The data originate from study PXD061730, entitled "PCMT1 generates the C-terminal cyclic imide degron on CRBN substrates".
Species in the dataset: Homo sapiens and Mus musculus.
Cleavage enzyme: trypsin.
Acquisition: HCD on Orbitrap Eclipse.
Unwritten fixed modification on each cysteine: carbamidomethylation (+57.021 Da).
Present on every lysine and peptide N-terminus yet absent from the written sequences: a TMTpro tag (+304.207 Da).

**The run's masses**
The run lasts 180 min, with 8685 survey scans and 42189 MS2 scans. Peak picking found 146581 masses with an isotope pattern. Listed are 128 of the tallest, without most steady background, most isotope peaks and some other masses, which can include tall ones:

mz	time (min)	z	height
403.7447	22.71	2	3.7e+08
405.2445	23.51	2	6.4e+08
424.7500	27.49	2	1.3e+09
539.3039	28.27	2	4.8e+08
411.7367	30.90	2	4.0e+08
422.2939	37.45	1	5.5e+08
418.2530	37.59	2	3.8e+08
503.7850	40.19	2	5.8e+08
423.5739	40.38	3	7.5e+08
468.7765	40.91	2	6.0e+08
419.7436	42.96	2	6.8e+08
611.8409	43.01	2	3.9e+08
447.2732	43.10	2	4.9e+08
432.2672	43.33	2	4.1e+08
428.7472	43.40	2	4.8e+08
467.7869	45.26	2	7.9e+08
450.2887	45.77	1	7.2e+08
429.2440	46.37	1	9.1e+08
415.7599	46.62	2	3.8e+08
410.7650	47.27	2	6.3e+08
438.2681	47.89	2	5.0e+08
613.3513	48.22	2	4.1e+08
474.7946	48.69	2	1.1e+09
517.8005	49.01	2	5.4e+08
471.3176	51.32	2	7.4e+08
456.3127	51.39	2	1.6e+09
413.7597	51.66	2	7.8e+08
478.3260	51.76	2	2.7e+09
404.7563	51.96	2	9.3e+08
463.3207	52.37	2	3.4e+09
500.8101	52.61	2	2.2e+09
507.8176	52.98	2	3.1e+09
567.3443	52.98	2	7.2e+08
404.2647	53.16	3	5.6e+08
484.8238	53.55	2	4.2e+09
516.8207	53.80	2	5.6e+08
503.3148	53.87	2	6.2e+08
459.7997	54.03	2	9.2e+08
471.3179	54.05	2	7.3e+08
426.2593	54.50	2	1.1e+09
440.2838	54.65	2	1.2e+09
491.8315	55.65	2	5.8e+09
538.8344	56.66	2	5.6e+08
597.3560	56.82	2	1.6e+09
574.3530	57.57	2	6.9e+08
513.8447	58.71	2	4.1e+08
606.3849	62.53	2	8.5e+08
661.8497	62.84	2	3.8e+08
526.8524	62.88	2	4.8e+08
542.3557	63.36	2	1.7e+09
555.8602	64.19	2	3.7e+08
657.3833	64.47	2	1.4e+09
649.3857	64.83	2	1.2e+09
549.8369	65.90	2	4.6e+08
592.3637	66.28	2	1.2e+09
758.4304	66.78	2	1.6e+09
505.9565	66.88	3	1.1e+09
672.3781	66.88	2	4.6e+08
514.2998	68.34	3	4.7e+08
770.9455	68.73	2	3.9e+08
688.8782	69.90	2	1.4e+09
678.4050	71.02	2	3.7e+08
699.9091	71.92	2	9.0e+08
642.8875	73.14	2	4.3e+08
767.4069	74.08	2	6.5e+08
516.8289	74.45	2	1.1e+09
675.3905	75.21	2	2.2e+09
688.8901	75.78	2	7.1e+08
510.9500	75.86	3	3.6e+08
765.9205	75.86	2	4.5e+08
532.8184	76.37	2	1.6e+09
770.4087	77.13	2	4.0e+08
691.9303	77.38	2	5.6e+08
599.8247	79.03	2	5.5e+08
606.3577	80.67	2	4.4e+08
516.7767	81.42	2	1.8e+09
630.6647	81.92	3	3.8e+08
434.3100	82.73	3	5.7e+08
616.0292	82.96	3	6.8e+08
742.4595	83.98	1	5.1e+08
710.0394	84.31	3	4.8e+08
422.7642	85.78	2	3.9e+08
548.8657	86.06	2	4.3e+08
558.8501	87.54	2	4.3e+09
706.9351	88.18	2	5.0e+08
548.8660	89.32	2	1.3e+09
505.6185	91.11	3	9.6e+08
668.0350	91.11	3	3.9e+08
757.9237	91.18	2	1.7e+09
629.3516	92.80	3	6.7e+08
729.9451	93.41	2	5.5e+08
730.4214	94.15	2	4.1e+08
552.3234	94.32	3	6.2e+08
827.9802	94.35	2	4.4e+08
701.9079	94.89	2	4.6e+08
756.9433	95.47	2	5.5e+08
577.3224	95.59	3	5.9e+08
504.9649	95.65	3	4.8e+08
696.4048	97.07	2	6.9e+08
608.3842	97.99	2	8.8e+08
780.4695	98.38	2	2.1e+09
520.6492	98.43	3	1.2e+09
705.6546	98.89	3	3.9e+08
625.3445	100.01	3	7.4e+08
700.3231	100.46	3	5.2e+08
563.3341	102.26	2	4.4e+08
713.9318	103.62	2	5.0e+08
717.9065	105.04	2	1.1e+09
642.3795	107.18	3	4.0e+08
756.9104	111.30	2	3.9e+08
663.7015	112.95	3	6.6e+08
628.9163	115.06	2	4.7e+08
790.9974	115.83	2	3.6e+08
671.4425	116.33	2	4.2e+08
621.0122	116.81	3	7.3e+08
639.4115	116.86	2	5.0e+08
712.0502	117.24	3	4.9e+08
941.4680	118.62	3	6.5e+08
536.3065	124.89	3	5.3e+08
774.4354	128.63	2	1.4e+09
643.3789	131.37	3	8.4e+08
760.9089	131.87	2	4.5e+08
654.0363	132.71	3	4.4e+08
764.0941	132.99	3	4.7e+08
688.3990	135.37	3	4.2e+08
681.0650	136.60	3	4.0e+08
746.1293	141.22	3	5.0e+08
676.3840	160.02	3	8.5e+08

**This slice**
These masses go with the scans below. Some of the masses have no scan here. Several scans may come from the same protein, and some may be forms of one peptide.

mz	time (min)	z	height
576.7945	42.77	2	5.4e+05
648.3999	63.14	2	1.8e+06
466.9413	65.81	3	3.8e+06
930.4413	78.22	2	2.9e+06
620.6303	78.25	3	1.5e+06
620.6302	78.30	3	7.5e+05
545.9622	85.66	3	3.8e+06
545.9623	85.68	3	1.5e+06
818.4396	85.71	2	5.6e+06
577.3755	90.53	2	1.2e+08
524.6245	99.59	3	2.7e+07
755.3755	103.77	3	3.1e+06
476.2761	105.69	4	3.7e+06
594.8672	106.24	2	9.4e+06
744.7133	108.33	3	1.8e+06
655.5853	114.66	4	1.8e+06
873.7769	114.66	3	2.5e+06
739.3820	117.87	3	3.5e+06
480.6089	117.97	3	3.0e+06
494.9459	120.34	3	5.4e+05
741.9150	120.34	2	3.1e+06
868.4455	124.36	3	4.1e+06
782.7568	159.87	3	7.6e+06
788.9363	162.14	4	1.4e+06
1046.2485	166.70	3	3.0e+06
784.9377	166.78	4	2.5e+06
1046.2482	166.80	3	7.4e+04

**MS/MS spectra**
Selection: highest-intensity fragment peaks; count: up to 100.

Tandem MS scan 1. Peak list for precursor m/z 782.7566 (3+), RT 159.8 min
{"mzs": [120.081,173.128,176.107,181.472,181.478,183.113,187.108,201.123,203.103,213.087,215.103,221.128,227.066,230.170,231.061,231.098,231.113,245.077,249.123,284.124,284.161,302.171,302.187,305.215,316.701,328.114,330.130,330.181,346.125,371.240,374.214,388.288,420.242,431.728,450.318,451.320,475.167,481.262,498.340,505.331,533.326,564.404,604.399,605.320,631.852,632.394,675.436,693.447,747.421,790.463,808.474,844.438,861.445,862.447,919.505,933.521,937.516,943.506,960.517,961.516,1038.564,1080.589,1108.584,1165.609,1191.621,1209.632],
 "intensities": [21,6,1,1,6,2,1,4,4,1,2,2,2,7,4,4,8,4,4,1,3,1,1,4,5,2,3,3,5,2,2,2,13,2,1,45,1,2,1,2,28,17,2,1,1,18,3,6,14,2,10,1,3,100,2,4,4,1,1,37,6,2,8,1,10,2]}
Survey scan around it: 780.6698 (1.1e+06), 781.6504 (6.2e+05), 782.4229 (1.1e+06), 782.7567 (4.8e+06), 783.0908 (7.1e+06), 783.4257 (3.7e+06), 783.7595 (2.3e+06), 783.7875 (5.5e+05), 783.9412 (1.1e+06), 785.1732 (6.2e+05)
Putative IDs:
1. DLVDDVFTVTEDEIK [0.99]
Annotated peaks: 451.320 y(1); 564.404 y(2); 693.447 y(3); 808.474 y(4); 937.516 y(5); 1038.564 y(6); 605.320 y(13)(3+); 420.242 b(1); 533.326 b(2); 632.394 b(3); 747.421 b(4); 862.447 b(5); 961.516 b(6); 1108.584 b(7); 1209.632 b(8); 675.436 y(3)-H2O; 790.463 y(4)-H2O; 919.505 y(5)-H2O; 844.438 b(5)-H2O; 943.506 b(6)-H2O; 1191.621 b(8)-H2O; 505.331 a(2); 604.399 a(3); 933.521 a(6); 1080.589 a(7); 173.128 int. TV-CO; 183.113 int. TV-H2O; 187.108 int. VD-CO; 201.123 int. TV; 203.103 int. TE-CO; 213.087 int. TE-H2O; 215.103 int. VD; 221.128 int. FT-CO; 227.066 int. ED-H2O; 231.061 int. DD; 231.098 int. TE; 231.113 int. FT-H2O; 245.077 int. ED; 249.123 int. FT; 284.161 int. TVT-H2O; 302.171 int. TVT; 328.114 int. TED-H2O; 330.130 int. VDD; 346.125 int. TED; 475.167 int. TEDE; 120.081 immonium F; 305.215 tag ion

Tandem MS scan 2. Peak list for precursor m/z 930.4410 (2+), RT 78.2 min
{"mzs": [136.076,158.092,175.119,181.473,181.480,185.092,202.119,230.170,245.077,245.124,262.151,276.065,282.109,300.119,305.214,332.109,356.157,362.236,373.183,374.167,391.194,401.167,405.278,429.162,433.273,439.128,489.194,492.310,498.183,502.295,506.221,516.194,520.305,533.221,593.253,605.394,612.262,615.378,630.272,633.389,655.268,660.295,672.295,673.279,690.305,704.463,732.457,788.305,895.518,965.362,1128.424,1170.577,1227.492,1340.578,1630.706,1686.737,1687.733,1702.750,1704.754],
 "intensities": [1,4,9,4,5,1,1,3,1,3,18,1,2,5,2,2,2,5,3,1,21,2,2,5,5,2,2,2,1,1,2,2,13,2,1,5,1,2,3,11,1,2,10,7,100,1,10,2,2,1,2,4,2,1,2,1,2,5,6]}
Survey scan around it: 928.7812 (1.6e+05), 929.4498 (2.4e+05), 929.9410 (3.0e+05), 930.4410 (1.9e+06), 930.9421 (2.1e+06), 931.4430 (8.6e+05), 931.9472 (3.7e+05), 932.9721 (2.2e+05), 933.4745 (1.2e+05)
Putative IDs:
1. GASIVYCDPSDESR [0.99]
Annotated peaks: 175.119 y(1); 262.151 y(2); 391.194 y(3); 506.221 y(4); 593.253 y(5); 690.305 y(6); 965.362 y(8); 1128.424 y(9); 1227.492 y(10); 1340.578 y(11); 362.236 b(1); 433.273 b(2); 520.305 b(3); 633.389 b(4); 732.457 b(5); 895.518 b(6); 1170.577 b(8); 158.092 y(1)-NH3; 245.124 y(2)-NH3; 373.183 y(3)-H2O; 374.167 y(3)-NH3; 489.194 y(4)-NH3; 672.295 y(6)-H2O; 673.279 y(6)-NH3; 788.305 y(7)-NH3; 502.295 b(3)-H2O; 615.378 b(4)-H2O; 405.278 a(2); 492.310 a(3); 605.394 a(4); 704.463 a(5); 185.092 int. PS; 245.077 int. DE; 276.065 int. CD; 282.109 int. DPS-H2O; 300.119 int. DPS; 332.109 int. SDE; 429.162 int. PSDE; 439.128 int. YCD; 516.194 int. PSDES; 136.076 immonium Y; 305.214 tag ion

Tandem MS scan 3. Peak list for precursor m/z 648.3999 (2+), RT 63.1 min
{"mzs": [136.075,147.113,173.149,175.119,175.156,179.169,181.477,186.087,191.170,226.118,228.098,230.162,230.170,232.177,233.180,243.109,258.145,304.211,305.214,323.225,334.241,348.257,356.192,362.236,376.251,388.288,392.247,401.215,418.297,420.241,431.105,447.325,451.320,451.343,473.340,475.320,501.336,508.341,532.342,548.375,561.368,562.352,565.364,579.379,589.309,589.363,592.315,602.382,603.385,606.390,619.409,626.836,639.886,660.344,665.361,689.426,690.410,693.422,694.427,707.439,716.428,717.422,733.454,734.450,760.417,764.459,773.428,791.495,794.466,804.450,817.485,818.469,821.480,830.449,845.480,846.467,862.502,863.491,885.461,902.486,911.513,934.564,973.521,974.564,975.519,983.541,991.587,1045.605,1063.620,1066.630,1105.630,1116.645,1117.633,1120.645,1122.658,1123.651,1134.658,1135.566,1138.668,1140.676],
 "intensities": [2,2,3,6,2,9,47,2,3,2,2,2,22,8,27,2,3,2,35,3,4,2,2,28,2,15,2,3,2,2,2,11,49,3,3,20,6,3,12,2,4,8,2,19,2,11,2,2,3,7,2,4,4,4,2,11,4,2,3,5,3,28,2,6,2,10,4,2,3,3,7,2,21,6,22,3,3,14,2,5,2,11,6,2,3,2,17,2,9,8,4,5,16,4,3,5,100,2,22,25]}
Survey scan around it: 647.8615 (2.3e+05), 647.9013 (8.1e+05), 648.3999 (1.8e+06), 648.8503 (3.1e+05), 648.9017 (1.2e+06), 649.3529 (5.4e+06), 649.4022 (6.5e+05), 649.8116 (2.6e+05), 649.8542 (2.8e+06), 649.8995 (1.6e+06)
Putative IDs:
1. GLGGQQK [0.99]
Annotated peaks: 451.320 y(1); 579.379 y(2); 707.439 y(3); 764.459 y(4); 821.480 y(5); 934.564 y(6); 362.236 b(1); 475.320 b(2); 532.342 b(3); 589.363 b(4); 717.422 b(5); 845.480 b(6); 561.368 y(2)-H2O; 562.352 y(2)-NH3; 689.426 y(3)-H2O; 690.410 y(3)-NH3; 804.450 y(5)-NH3; 334.241 a(1); 447.325 a(2); 817.485 a(6); 639.886 parent-NH3(2+); 243.109 int. GGQ; 356.192 int. LGGQ; 305.214 tag ion

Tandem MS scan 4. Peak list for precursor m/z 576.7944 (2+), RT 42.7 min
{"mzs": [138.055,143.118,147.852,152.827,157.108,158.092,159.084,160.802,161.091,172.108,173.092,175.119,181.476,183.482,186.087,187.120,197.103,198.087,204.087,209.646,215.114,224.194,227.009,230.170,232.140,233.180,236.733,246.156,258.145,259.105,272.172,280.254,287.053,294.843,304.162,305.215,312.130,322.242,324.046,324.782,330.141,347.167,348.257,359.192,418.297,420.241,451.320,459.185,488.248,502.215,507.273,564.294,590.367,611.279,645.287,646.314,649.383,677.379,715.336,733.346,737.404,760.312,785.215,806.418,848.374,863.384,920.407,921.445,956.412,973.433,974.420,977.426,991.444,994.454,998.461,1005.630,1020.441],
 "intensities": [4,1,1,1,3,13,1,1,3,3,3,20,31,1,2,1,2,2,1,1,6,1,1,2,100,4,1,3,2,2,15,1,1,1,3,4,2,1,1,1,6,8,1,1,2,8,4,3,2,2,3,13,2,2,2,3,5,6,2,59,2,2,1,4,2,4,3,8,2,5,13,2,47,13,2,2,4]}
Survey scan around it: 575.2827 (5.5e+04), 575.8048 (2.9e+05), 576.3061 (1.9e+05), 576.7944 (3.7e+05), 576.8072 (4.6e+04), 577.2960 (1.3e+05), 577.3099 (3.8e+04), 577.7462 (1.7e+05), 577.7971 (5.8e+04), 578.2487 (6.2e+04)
Putative IDs:
1. DSGLEDGR [0.99]
Annotated peaks: 175.119 y(1); 232.140 y(2); 347.167 y(3); 646.314 y(6); 733.346 y(7); 420.241 b(1); 507.273 b(2); 564.294 b(3); 677.379 b(4); 806.418 b(5); 921.445 b(6); 157.108 y(1)-H2O; 158.092 y(1)-NH3; 215.114 y(2)-NH3; 330.141 y(3)-NH3; 459.185 y(4)-NH3; 715.336 y(7)-H2O; 649.383 a(4); 258.145 int. SGL; 305.215 tag ion

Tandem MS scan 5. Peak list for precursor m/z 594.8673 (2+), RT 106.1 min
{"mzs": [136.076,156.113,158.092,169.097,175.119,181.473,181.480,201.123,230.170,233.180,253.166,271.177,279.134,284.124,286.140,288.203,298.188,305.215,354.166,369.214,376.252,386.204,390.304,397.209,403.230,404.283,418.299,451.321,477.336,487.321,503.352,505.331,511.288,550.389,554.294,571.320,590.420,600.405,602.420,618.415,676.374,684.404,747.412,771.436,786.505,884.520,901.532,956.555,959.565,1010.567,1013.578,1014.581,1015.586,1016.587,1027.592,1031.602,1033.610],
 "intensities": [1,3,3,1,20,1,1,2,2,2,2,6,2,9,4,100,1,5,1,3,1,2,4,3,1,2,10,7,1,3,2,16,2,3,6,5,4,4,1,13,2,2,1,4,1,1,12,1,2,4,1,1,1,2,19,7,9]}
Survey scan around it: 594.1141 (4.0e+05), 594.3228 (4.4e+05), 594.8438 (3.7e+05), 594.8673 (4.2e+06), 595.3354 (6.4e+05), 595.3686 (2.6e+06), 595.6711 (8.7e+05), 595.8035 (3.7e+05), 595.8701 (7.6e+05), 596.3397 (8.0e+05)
Putative IDs:
1. LSLPADIR [0.99]
Annotated peaks: 175.119 y(1); 288.203 y(2); 403.230 y(3); 571.320 y(5); 684.404 y(6); 771.436 y(7); 418.299 b(1); 505.331 b(2); 618.415 b(3); 786.505 b(5); 901.532 b(6); 158.092 y(1)-NH3; 271.177 y(2)-NH3; 386.204 y(3)-NH3; 554.294 y(5)-NH3; 487.321 b(2)-H2O; 600.405 b(3)-H2O; 390.304 a(1); 477.336 a(2); 590.420 a(3); 169.097 int. PA; 201.123 int. SL; 284.124 int. PAD; 369.214 int. SLPA; 397.209 int. LPAD; 305.215 tag ion

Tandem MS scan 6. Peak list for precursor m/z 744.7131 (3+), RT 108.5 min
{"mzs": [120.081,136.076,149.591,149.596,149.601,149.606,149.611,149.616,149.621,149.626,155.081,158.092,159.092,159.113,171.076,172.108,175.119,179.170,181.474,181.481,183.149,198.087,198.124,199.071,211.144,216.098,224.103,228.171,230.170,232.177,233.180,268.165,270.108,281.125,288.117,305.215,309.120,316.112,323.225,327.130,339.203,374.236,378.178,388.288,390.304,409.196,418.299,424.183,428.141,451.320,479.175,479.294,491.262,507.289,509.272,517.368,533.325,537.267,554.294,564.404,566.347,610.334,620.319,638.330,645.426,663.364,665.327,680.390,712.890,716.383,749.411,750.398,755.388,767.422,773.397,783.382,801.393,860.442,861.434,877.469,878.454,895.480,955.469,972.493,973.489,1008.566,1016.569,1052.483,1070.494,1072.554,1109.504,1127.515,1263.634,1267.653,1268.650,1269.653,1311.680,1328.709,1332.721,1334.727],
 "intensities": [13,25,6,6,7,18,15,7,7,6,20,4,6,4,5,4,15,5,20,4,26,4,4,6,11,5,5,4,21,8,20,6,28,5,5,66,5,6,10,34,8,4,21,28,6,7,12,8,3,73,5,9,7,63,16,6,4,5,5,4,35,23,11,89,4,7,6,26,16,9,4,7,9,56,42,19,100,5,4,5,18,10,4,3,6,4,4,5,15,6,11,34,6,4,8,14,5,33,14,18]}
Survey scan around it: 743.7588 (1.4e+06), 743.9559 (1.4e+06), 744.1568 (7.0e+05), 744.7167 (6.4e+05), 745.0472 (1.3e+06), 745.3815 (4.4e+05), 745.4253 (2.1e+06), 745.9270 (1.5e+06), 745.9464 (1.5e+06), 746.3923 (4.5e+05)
Putative IDs:
1. WM(+15.99)YPGDGPLQSNDK [0.65]
2. W(+15.99)MYPGDGPLQSNDK [0.30]
Too few site-determining ions to place the modification firmly.
Annotated peaks (best match): 451.320 y(1); 566.347 y(2); 680.390 y(3); 767.422 y(4); 895.480 y(5); 1008.566 y(6); 638.330 b(2); 801.393 b(3); 955.469 b(5); 1070.494 b(6); 1127.515 b(7); 663.364 y(3)-NH3; 749.411 y(4)-H2O; 750.398 y(4)-NH3; 877.469 y(5)-H2O; 878.454 y(5)-NH3; 620.319 b(2)-H2O; 783.382 b(3)-H2O; 1052.483 b(6)-H2O; 1109.504 b(7)-H2O; 610.334 a(2); 773.397 a(3); 155.081 int. PG; 183.149 int. PL-CO; 198.087 int. QS-H2O; 211.144 int. PL; 216.098 int. QS; 268.165 int. GPL; 270.108 int. PGD; 327.130 int. PGDG; 339.203 int. PLQ; 424.183 int. PGDGP; 537.267 int. PGDGPL; 136.076 immonium Y; 159.092 immonium W; 305.215 tag ion
Another precursor seems to contribute: LVQENQWLR (2+), giving 175.119 y(1); 517.368 b(2); 645.426 b(3); 716.383 y(5); 973.489 y(7); 1016.569 b(6); 1072.554 y(8)

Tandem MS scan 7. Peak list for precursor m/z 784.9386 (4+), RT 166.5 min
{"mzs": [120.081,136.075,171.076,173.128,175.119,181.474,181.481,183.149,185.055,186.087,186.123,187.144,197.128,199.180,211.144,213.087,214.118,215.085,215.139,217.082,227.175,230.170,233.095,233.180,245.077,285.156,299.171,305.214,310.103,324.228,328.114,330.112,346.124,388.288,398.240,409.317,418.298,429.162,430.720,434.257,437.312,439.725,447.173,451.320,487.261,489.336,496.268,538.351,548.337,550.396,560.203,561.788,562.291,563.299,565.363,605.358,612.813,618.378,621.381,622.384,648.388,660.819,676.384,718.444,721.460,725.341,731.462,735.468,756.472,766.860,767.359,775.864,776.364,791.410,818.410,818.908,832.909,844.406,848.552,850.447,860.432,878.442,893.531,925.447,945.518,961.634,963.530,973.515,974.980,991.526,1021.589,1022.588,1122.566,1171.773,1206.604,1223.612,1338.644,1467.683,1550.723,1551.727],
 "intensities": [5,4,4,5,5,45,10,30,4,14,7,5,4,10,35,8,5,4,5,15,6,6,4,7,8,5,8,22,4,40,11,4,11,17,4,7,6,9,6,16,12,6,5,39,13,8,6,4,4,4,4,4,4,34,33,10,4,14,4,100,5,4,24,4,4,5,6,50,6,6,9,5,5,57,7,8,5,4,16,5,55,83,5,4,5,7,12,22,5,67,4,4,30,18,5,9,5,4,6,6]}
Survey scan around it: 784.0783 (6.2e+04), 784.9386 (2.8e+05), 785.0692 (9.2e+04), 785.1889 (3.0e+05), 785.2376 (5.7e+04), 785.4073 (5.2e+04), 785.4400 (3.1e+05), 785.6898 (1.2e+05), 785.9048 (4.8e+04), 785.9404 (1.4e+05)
Putative IDs:
1. EELDSLMTDETIANVPILILGNK [0.99]
Annotated peaks: 451.320 y(1); 565.363 y(2); 622.384 y(3); 735.468 y(4); 848.552 y(5); 961.634 y(6); 1171.773 y(8); 434.257 b(1); 563.299 b(2); 676.384 b(3); 791.410 b(4); 878.442 b(5); 991.526 b(6); 1122.566 b(7); 1223.612 b(8); 1338.644 b(9); 1467.683 b(10); 548.337 y(2)-NH3; 605.358 y(3)-NH3; 718.444 y(4)-NH3; 860.432 b(5)-H2O; 973.515 b(6)-H2O; 1550.723 b(11)-H2O; 648.388 a(3); 850.447 a(5); 963.530 a(6); 183.149 int. PI-CO; 186.087 int. AN; 186.123 int. NV-CO; 187.144 int. TI-CO; 197.128 int. VP; 199.180 int. IL-CO; 211.144 int. PI; 214.118 int. NV; 215.085 int. MT-H2O; 215.139 int. TI; 217.082 int. TD; 227.175 int. IL; 233.095 int. MT; 245.077 int. DE; 285.156 int. ANV; 299.171 int. IAN; 324.228 int. PIL; 328.114 int. TDE-H2O; 346.124 int. TDE; 398.240 int. IANV; 437.312 int. PILI; 447.173 int. TDET; 550.396 int. PILIL; 305.214 tag ion; 1551.727 b(11)-H2O M+1

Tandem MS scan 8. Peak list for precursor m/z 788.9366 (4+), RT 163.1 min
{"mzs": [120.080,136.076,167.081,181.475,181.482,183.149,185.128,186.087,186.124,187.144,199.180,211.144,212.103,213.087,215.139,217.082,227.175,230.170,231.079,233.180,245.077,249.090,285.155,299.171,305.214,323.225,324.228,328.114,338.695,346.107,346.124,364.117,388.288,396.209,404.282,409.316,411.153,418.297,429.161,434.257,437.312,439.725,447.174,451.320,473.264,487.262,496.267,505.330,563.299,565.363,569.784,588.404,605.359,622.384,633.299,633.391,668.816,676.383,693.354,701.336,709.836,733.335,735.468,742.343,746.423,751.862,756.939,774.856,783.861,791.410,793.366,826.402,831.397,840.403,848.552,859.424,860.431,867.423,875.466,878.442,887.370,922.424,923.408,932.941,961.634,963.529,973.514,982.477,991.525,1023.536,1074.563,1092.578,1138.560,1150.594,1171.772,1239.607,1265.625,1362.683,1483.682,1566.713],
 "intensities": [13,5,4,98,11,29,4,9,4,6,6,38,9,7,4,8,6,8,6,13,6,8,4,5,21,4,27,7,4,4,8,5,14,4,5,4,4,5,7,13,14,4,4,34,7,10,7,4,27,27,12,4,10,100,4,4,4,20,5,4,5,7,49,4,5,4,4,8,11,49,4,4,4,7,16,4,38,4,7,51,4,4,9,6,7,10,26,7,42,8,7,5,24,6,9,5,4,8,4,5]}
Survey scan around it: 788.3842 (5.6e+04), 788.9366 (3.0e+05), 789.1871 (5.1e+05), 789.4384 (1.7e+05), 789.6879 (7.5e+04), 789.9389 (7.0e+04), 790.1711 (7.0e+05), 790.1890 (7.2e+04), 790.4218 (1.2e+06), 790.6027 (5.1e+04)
Compared with scan 7, this peptide measures about 15.99 Da heavier. The peaks in common include scan 7's b(6), y(1), y(2), y(3), y(4), y(5), y(6) and y(8). Moved by the same mass: that scan's b(7) to 1138.560, b(8) to 1239.607, b(10) to 1483.682.
Putative IDs:
1. EELDSLM(+15.99)TDETIANVPILILGNK [0.99]
Annotated peaks: 451.320 y(1); 565.363 y(2); 622.384 y(3); 735.468 y(4); 848.552 y(5); 961.634 y(6); 1171.772 y(8); 434.257 b(1); 563.299 b(2); 676.383 b(3); 791.410 b(4); 878.442 b(5); 991.525 b(6); 1138.560 b(7); 1239.607 b(8); 1483.682 b(10); 605.359 y(3)-NH3; 860.431 b(5)-H2O; 973.514 b(6)-H2O; 1074.563 b(7)-CH4SO; 1566.713 b(11)-H2O; 963.529 a(6); 183.149 int. PI-CO; 185.128 int. IA; 186.087 int. AN; 187.144 int. TI-CO; 199.180 int. IL-CO; 211.144 int. PI; 215.139 int. TI; 217.082 int. TD; 227.175 int. IL; 231.079 int. M(+15.99)T-H2O; 245.077 int. DE; 249.090 int. M(+15.99)T; 285.155 int. ANV; 299.171 int. IAN; 324.228 int. PIL; 328.114 int. TDE-H2O; 346.107 int. M(+15.99)TD-H2O; 346.124 int. TDE; 364.117 int. M(+15.99)TD; 437.312 int. PILI; 447.174 int. TDET; 305.214 tag ion

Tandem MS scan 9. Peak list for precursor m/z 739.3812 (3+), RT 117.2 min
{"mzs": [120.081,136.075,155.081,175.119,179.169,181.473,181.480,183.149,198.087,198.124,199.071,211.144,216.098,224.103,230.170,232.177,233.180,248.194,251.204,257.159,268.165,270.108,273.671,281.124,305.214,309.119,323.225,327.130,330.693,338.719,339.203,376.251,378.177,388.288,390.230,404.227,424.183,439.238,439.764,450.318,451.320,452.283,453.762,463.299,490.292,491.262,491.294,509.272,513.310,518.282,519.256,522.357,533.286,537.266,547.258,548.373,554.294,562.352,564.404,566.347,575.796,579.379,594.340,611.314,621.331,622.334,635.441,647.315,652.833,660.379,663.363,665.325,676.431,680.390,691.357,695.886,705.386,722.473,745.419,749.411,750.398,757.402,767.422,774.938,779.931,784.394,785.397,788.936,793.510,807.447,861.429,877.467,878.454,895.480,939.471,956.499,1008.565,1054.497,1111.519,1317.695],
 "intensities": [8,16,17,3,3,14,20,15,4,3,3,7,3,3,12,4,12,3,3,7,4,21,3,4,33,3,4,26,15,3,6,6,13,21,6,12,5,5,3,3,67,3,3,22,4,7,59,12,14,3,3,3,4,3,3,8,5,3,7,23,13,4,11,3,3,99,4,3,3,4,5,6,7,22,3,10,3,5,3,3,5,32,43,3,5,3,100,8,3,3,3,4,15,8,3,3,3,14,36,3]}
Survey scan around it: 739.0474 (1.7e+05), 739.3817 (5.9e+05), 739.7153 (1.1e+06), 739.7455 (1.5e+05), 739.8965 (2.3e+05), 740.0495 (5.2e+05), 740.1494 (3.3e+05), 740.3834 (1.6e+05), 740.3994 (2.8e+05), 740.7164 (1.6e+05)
Putative IDs:
1. WMYPGDGPLQSNDK [0.99]
Annotated peaks: 451.320 y(1); 566.347 y(2); 680.390 y(3); 767.422 y(4); 895.480 y(5); 1008.565 y(6); 491.294 b(1); 622.334 b(2); 785.397 b(3); 939.471 b(5); 1054.497 b(6); 1111.519 b(7); 663.363 y(3)-NH3; 749.411 y(4)-H2O; 750.398 y(4)-NH3; 877.467 y(5)-H2O; 878.454 y(5)-NH3; 439.238 y(5)-H2O(2+); 463.299 a(1); 594.340 a(2); 757.402 a(3); 155.081 int. PG; 183.149 int. PL-CO; 198.087 int. QS-H2O; 211.144 int. PL; 216.098 int. QS; 268.165 int. GPL; 270.108 int. PGD; 327.130 int. PGDG; 339.203 int. PLQ; 424.183 int. PGDGP; 537.266 int. PGDGPL; 136.075 immonium Y; 305.214 tag ion

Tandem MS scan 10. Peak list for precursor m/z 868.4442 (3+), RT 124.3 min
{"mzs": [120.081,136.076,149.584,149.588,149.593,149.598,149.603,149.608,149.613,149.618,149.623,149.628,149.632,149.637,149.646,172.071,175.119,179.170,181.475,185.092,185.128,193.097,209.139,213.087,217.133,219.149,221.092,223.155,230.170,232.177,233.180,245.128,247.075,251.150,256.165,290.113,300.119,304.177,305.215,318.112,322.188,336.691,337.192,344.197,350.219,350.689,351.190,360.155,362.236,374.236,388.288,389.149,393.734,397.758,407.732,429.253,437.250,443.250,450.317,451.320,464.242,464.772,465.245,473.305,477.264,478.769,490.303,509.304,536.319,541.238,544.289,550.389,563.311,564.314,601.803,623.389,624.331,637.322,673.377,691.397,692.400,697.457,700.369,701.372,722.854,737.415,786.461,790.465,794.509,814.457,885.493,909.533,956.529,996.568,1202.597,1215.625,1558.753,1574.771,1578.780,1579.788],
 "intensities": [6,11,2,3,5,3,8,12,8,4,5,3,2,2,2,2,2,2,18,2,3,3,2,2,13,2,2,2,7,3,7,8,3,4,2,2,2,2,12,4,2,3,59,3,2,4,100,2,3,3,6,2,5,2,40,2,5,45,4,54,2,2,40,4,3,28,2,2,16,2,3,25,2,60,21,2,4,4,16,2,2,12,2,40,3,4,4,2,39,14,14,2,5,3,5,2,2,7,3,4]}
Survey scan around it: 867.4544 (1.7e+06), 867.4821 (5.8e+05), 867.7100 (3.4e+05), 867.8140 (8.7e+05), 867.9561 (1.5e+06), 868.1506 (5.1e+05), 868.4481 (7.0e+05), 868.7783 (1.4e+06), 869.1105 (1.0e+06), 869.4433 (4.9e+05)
Putative IDs:
1. CVHLAAMDANGYSDPFVK [0.99]
Annotated peaks: 451.320 y(1); 550.389 y(2); 697.457 y(3); 794.509 y(4); 397.758 y(4)(2+); 909.533 y(5); 996.568 y(6); 465.245 b(1); 564.314 b(2); 701.372 b(3); 351.190 b(3)(2+); 814.457 b(4); 407.732 b(4)(2+); 885.493 b(5); 443.250 b(5)(2+); 956.529 b(6); 478.769 b(6)(2+); 544.289 b(7)(2+); 1202.597 b(8); 601.803 b(8)(2+); 637.322 b(9)(2+); 722.854 b(11)(2+); 437.250 a(1); 536.319 a(2); 673.377 a(3); 786.461 a(4); 172.071 int. NG; 185.092 int. DP-CO; 185.128 int. LA; 193.097 int. GY-CO; 213.087 int. DP; 217.133 int. PF-CO; 221.092 int. GY; 223.155 int. HL-CO; 245.128 int. PF; 247.075 int. MD; 251.150 int. HL; 256.165 int. LAA; 300.119 int. SDP; 318.112 int. AMD; 322.188 int. HLA; 344.197 int. PFV; 350.219 int. VHL; 360.155 int. DPF; 389.149 int. AAMD; 120.081 immonium F; 136.076 immonium Y; 305.215 tag ion

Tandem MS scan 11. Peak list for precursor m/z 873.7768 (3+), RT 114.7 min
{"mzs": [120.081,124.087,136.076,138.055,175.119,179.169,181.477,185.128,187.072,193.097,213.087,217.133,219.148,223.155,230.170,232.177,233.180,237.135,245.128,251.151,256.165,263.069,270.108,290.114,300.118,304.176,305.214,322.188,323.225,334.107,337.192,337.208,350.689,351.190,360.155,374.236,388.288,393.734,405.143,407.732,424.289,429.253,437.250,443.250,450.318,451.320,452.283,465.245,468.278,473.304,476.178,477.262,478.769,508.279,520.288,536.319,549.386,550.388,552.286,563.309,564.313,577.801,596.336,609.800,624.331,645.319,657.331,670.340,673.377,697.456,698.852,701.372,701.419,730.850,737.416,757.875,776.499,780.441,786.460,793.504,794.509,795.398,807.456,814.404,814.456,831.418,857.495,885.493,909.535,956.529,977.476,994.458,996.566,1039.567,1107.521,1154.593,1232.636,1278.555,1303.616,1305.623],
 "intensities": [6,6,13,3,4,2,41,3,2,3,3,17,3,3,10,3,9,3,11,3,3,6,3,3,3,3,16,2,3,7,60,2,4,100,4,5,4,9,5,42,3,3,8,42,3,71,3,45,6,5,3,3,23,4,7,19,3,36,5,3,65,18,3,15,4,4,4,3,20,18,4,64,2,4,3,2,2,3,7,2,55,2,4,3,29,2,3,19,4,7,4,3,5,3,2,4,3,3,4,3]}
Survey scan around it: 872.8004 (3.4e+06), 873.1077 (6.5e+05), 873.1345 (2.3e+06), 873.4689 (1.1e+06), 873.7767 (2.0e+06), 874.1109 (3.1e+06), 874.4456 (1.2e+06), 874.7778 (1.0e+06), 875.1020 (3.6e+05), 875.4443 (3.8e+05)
Compared with scan 10, this peptide measures about 16.00 Da heavier. Shared peaks include scan 10's b(6), b(6)(2+), y(1), y(2), y(3), y(4), y(5) and y(6). Moved by the same mass, divided by the ion's charge: scan 10's b(7)(2+) to 552.286, b(8)(2+) to 609.800, b(9)(2+) to 645.319, b(11)(2+) to 730.850.
Putative IDs:
1. CVHLAAM(+15.99)DANGYSDPFVK [0.99]
Annotated peaks: 451.320 y(1); 550.388 y(2); 697.456 y(3); 794.509 y(4); 909.535 y(5); 996.566 y(6); 465.245 b(1); 564.313 b(2); 701.372 b(3); 351.190 b(3)(2+); 814.456 b(4); 407.732 b(4)(2+); 885.493 b(5); 443.250 b(5)(2+); 956.529 b(6); 478.769 b(6)(2+); 552.286 b(7)(2+); 609.800 b(8)(2+); 645.319 b(9)(2+); 730.850 b(11)(2+); 776.499 y(4)-H2O; 1039.567 b(7)-CH4SO; 1154.593 b(8)-CH4SO; 437.250 a(1); 536.319 a(2); 673.377 a(3); 786.460 a(4); 857.495 a(5); 185.128 int. LA; 187.072 int. DA; 213.087 int. DP; 217.133 int. PF-CO; 223.155 int. HL-CO; 237.135 int. VH; 245.128 int. PF; 251.151 int. HL; 256.165 int. LAA; 263.069 int. M(+15.99)D; 290.114 int. AAM(+15.99); 300.118 int. SDP; 322.188 int. HLA; 334.107 int. AM(+15.99)D; 360.155 int. DPF; 405.143 int. AAM(+15.99)D; 120.081 immonium F; 136.076 immonium Y; 305.214 tag ion

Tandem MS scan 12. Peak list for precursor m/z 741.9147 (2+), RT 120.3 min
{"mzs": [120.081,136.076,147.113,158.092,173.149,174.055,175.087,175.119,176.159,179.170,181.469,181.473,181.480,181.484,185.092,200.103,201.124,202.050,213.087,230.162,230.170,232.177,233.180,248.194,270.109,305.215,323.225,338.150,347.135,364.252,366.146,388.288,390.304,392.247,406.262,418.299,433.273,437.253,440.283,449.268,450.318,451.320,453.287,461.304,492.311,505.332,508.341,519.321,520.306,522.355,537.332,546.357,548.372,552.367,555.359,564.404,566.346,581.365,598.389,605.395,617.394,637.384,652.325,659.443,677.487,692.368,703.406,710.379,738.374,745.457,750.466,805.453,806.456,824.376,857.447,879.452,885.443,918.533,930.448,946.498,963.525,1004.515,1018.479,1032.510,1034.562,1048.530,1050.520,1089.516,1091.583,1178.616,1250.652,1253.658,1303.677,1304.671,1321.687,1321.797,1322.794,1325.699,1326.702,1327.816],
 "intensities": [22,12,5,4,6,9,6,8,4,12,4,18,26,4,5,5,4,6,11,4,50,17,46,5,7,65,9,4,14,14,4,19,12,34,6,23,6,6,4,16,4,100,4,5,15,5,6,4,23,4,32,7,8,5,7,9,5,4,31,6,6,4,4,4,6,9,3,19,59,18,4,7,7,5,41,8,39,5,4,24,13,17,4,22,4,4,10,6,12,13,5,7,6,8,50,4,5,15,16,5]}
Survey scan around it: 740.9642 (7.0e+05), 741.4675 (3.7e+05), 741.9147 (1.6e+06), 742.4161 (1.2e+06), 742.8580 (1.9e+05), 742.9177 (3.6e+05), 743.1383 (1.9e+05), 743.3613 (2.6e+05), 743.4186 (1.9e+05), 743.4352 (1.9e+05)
Putative IDs:
1. SGAW(+31.99)FFK [0.90]
Annotated peaks: 451.320 y(1); 598.389 y(2); 745.457 y(3); 963.525 y(4); 1034.562 y(5); 1091.583 y(6); 392.247 b(1); 449.268 b(2); 520.306 b(3); 738.374 b(4); 885.443 b(5); 1032.510 b(6); 581.365 y(2)-NH3; 946.498 y(4)-NH3; 364.252 a(1); 492.311 a(3); 710.379 a(4); 857.447 a(5); 1004.515 a(6); 347.135 int. GAW(+31.99); 120.081 immonium F; 305.215 tag ion

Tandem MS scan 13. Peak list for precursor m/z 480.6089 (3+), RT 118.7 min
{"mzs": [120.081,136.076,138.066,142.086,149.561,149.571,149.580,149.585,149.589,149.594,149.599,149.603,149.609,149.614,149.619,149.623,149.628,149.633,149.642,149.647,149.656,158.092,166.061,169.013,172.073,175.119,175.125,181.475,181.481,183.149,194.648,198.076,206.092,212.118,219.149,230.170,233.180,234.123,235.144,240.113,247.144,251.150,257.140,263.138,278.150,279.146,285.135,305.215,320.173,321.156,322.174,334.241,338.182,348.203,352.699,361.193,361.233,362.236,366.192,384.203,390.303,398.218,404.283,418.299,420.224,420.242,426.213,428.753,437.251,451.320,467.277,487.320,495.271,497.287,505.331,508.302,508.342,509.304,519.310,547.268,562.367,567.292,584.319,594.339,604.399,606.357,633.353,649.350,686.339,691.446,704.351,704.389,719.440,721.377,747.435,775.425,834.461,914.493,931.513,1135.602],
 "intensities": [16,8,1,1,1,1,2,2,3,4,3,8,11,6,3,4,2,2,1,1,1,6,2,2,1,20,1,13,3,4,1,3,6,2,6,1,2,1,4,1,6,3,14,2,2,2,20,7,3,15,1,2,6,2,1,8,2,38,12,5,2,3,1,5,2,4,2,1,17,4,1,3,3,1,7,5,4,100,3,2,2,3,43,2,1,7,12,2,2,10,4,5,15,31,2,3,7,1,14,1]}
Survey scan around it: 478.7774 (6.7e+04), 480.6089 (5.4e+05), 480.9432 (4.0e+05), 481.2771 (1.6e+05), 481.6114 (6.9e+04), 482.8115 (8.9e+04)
Putative IDs:
1. GFPIHFVYR [0.99]
Annotated peaks: 175.119 y(1); 338.182 y(2); 437.251 y(3); 584.319 y(4); 721.377 y(5); 361.193 y(5)(2+); 834.461 y(6); 931.513 y(7); 362.236 b(1); 509.304 b(2); 606.357 b(3); 719.440 b(4); 428.753 b(5)(2+); 633.353 b(8)(2+); 158.092 y(1)-NH3; 320.173 y(2)-H2O; 321.156 y(2)-NH3; 420.224 y(3)-NH3; 567.292 y(4)-NH3; 704.351 y(5)-NH3; 914.493 y(7)-NH3; 334.241 a(1); 691.446 a(4); 219.149 int. FV-CO; 235.144 int. VY-CO; 247.144 int. FV; 251.150 int. IH; 257.140 int. HF-CO; 263.138 int. VY; 285.135 int. HF; 348.203 int. PIH; 384.203 int. HFV; 398.218 int. IHF; 495.271 int. FPIH; 497.287 int. IHFV; 547.268 int. HFVY; 594.339 int. PIHFV; 120.081 immonium F; 136.076 immonium Y; 305.215 tag ion

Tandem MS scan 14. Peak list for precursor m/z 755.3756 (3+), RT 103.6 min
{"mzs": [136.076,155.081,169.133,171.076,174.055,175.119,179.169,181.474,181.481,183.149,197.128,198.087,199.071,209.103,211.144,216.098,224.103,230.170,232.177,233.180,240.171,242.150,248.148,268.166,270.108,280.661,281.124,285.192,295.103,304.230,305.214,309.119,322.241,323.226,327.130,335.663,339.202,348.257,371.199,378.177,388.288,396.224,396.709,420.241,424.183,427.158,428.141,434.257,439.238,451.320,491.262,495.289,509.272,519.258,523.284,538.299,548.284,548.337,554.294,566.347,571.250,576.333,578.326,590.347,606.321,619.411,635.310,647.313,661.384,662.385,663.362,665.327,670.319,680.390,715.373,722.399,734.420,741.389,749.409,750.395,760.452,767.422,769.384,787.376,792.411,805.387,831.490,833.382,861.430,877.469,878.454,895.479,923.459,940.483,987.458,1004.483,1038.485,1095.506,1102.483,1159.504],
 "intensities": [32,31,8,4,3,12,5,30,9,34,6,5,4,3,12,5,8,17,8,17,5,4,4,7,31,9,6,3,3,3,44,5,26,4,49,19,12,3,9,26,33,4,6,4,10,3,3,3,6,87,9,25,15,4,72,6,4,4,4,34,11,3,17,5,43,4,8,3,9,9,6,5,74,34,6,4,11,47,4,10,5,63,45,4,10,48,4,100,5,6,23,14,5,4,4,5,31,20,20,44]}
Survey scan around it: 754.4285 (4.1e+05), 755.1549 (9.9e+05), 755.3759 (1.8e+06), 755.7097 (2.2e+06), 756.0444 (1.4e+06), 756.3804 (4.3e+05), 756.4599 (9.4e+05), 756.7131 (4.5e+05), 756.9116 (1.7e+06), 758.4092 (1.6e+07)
Compared with scan 9, this peptide measures about 47.98 Da heavier. Recurring here: scan 9's y(1), y(2), y(3), y(4) and y(5). Shifted by that mass: scan 9's b(2) to 670.319, b(3) to 833.382, b(5) to 987.458, b(6) to 1102.483, b(7) to 1159.504.
Putative IDs:
1. W(+31.99)M(+15.99)YPGDGPLQSNDK [0.90]
Annotated peaks: 451.320 y(1); 566.347 y(2); 680.390 y(3); 767.422 y(4); 895.479 y(5); 523.284 b(1); 670.319 b(2); 833.382 b(3); 987.458 b(5); 1102.483 b(6); 1159.504 b(7); 548.337 y(2)-H2O; 662.385 y(3)-H2O; 663.362 y(3)-NH3; 749.409 y(4)-H2O; 750.395 y(4)-NH3; 877.469 y(5)-H2O; 878.454 y(5)-NH3; 439.238 y(5)-H2O(2+); 606.321 b(2)-CH4SO; 769.384 b(3)-CH4SO; 923.459 b(5)-CH4SO; 1038.485 b(6)-CH4SO; 1095.506 b(7)-CH4SO; 495.289 a(1); 805.387 a(3); 155.081 int. PG; 183.149 int. PL-CO; 198.087 int. QS-H2O; 211.144 int. PL; 216.098 int. QS; 242.150 int. LQ; 268.166 int. GPL; 270.108 int. PGD; 327.130 int. PGDG; 339.202 int. PLQ; 396.224 int. GPLQ; 424.183 int. PGDGP; 136.076 immonium Y; 305.214 tag ion

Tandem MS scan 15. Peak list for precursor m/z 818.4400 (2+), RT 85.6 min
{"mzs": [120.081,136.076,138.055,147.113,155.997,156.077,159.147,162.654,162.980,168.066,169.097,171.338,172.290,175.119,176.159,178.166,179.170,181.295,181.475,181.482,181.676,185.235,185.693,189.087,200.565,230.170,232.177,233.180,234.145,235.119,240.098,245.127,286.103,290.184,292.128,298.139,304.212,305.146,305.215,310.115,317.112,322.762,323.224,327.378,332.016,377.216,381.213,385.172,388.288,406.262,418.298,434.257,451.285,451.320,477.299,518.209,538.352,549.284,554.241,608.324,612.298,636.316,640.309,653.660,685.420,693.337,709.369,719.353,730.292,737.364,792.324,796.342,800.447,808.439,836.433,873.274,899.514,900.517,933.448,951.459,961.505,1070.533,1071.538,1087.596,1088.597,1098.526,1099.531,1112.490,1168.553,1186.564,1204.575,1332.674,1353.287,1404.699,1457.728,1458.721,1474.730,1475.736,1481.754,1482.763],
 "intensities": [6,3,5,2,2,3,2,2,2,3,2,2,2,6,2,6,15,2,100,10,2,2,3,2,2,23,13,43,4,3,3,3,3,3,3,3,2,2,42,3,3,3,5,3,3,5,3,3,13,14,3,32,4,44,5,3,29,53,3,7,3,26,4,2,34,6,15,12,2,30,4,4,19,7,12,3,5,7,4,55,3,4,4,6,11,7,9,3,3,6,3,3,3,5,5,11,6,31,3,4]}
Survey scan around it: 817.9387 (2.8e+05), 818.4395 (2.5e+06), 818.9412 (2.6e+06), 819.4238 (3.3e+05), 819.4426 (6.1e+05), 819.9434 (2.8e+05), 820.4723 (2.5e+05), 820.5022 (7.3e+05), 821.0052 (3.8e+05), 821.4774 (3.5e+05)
Putative IDs:
1. EN(+0.98)STVDFSK [0.99]
Annotated peaks: 451.320 y(1); 538.352 y(2); 685.420 y(3); 800.447 y(4); 899.514 y(5); 1087.596 y(7); 434.257 b(1); 549.284 b(2); 636.316 b(3); 737.364 b(4); 836.433 b(5); 951.459 b(6); 1098.526 b(7); 719.353 b(4)-H2O; 933.448 b(6)-H2O; 406.262 a(1); 608.324 a(3); 709.369 a(4); 808.439 a(5); 1070.533 a(7); 189.087 int. ST; 120.081 immonium F; 305.215 tag ion; 1071.538 a(7) M+1; 1099.531 b(7) M+1

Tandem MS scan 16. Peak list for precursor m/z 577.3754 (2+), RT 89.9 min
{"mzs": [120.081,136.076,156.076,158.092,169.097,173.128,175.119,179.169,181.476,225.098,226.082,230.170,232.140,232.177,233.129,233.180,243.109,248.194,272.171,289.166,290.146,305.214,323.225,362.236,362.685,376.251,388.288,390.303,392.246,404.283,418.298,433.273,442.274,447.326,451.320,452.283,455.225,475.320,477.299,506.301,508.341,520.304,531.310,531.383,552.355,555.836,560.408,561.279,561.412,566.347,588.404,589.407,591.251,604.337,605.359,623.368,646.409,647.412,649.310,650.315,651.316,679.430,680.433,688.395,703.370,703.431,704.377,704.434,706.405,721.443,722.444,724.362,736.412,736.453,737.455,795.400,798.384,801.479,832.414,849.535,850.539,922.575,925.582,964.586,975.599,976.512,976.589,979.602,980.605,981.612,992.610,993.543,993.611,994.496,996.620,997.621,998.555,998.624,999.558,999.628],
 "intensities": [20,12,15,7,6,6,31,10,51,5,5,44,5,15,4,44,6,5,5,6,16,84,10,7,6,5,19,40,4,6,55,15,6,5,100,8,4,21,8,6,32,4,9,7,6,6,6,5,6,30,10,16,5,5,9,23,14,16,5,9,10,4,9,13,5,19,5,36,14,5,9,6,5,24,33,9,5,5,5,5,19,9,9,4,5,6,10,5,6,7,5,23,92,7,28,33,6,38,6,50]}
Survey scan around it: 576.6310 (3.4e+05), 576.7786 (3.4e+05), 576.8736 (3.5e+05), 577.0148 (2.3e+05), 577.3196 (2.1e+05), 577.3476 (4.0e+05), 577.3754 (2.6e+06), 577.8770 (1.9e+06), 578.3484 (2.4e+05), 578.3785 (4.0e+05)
Putative IDs: no reliable match

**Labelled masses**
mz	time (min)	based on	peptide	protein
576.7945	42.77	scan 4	DSGLEDGR	Slc4a10
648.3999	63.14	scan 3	GLGGQQK	Slc4a10
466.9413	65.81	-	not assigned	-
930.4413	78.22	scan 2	GASIVYCDPSDESR	Srr
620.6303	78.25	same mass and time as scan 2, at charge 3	GASIVYCDPSDESR	Srr
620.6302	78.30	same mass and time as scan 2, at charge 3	GASIVYCDPSDESR	Srr
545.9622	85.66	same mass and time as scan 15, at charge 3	EN(+0.98)STVDFSK	Slc4a10 (or a close relative)
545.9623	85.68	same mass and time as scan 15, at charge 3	EN(+0.98)STVDFSK	Slc4a10 (or a close relative)
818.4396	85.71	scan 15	EN(+0.98)STVDFSK	Slc4a10 (or a close relative)
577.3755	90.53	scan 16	not assigned	-
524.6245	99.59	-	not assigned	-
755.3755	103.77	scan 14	W(+31.99)M(+15.99)YPGDGPLQSNDK	Rph3a
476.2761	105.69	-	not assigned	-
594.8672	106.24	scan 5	LSLPADIR	Cdk16 (or a close relative)
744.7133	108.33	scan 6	WM(+15.99)YPGDGPLQSNDK (site uncertain)	Rph3a
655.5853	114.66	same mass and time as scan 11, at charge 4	CVHLAAM(+15.99)DANGYSDPFVK	Rph3a
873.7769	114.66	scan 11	CVHLAAM(+15.99)DANGYSDPFVK	Rph3a
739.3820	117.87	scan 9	WMYPGDGPLQSNDK	Rph3a
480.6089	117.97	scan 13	GFPIHFVYR	Cep76
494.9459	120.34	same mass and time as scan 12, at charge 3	SGAW(+31.99)FFK	Rph3a
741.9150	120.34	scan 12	SGAW(+31.99)FFK	Rph3a
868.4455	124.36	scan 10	CVHLAAMDANGYSDPFVK	Rph3a
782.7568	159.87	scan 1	DLVDDVFTVTEDEIK	Srr
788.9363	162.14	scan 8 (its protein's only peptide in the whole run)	EELDSLM(+15.99)TDETIANVPILILGNK	Sar1b (rests on one peptide)
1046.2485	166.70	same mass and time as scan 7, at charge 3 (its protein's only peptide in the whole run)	EELDSLMTDETIANVPILILGNK	Sar1b (rests on one peptide)
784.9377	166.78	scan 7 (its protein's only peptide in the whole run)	EELDSLMTDETIANVPILILGNK	Sar1b (rests on one peptide)
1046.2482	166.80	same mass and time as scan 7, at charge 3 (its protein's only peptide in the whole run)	EELDSLMTDETIANVPILILGNK	Sar1b (rests on one peptide)

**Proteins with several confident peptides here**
- Scans 1 and 2: 2 peptides of Serine racemase (Srr, Q9QZX7). These scans cover residues 122-135 and 254-268 of its 339 residues.
- Scans 3, 4 and 15: 3 peptides of Sodium-driven chloride bicarbonate exchanger (Slc4a10, Q5DTL9). These scans cover residues 80-87 and 278-293 of its 1118 residues. 1 of the peptides could also come from a close relative.
- Scans 6, 9, 10, 11, 12 and 14: 3 peptides of Rabphilin-3A (Rph3a, P47708). These scans cover residues 9-22, 150-156 and 561-578 of its 681 residues.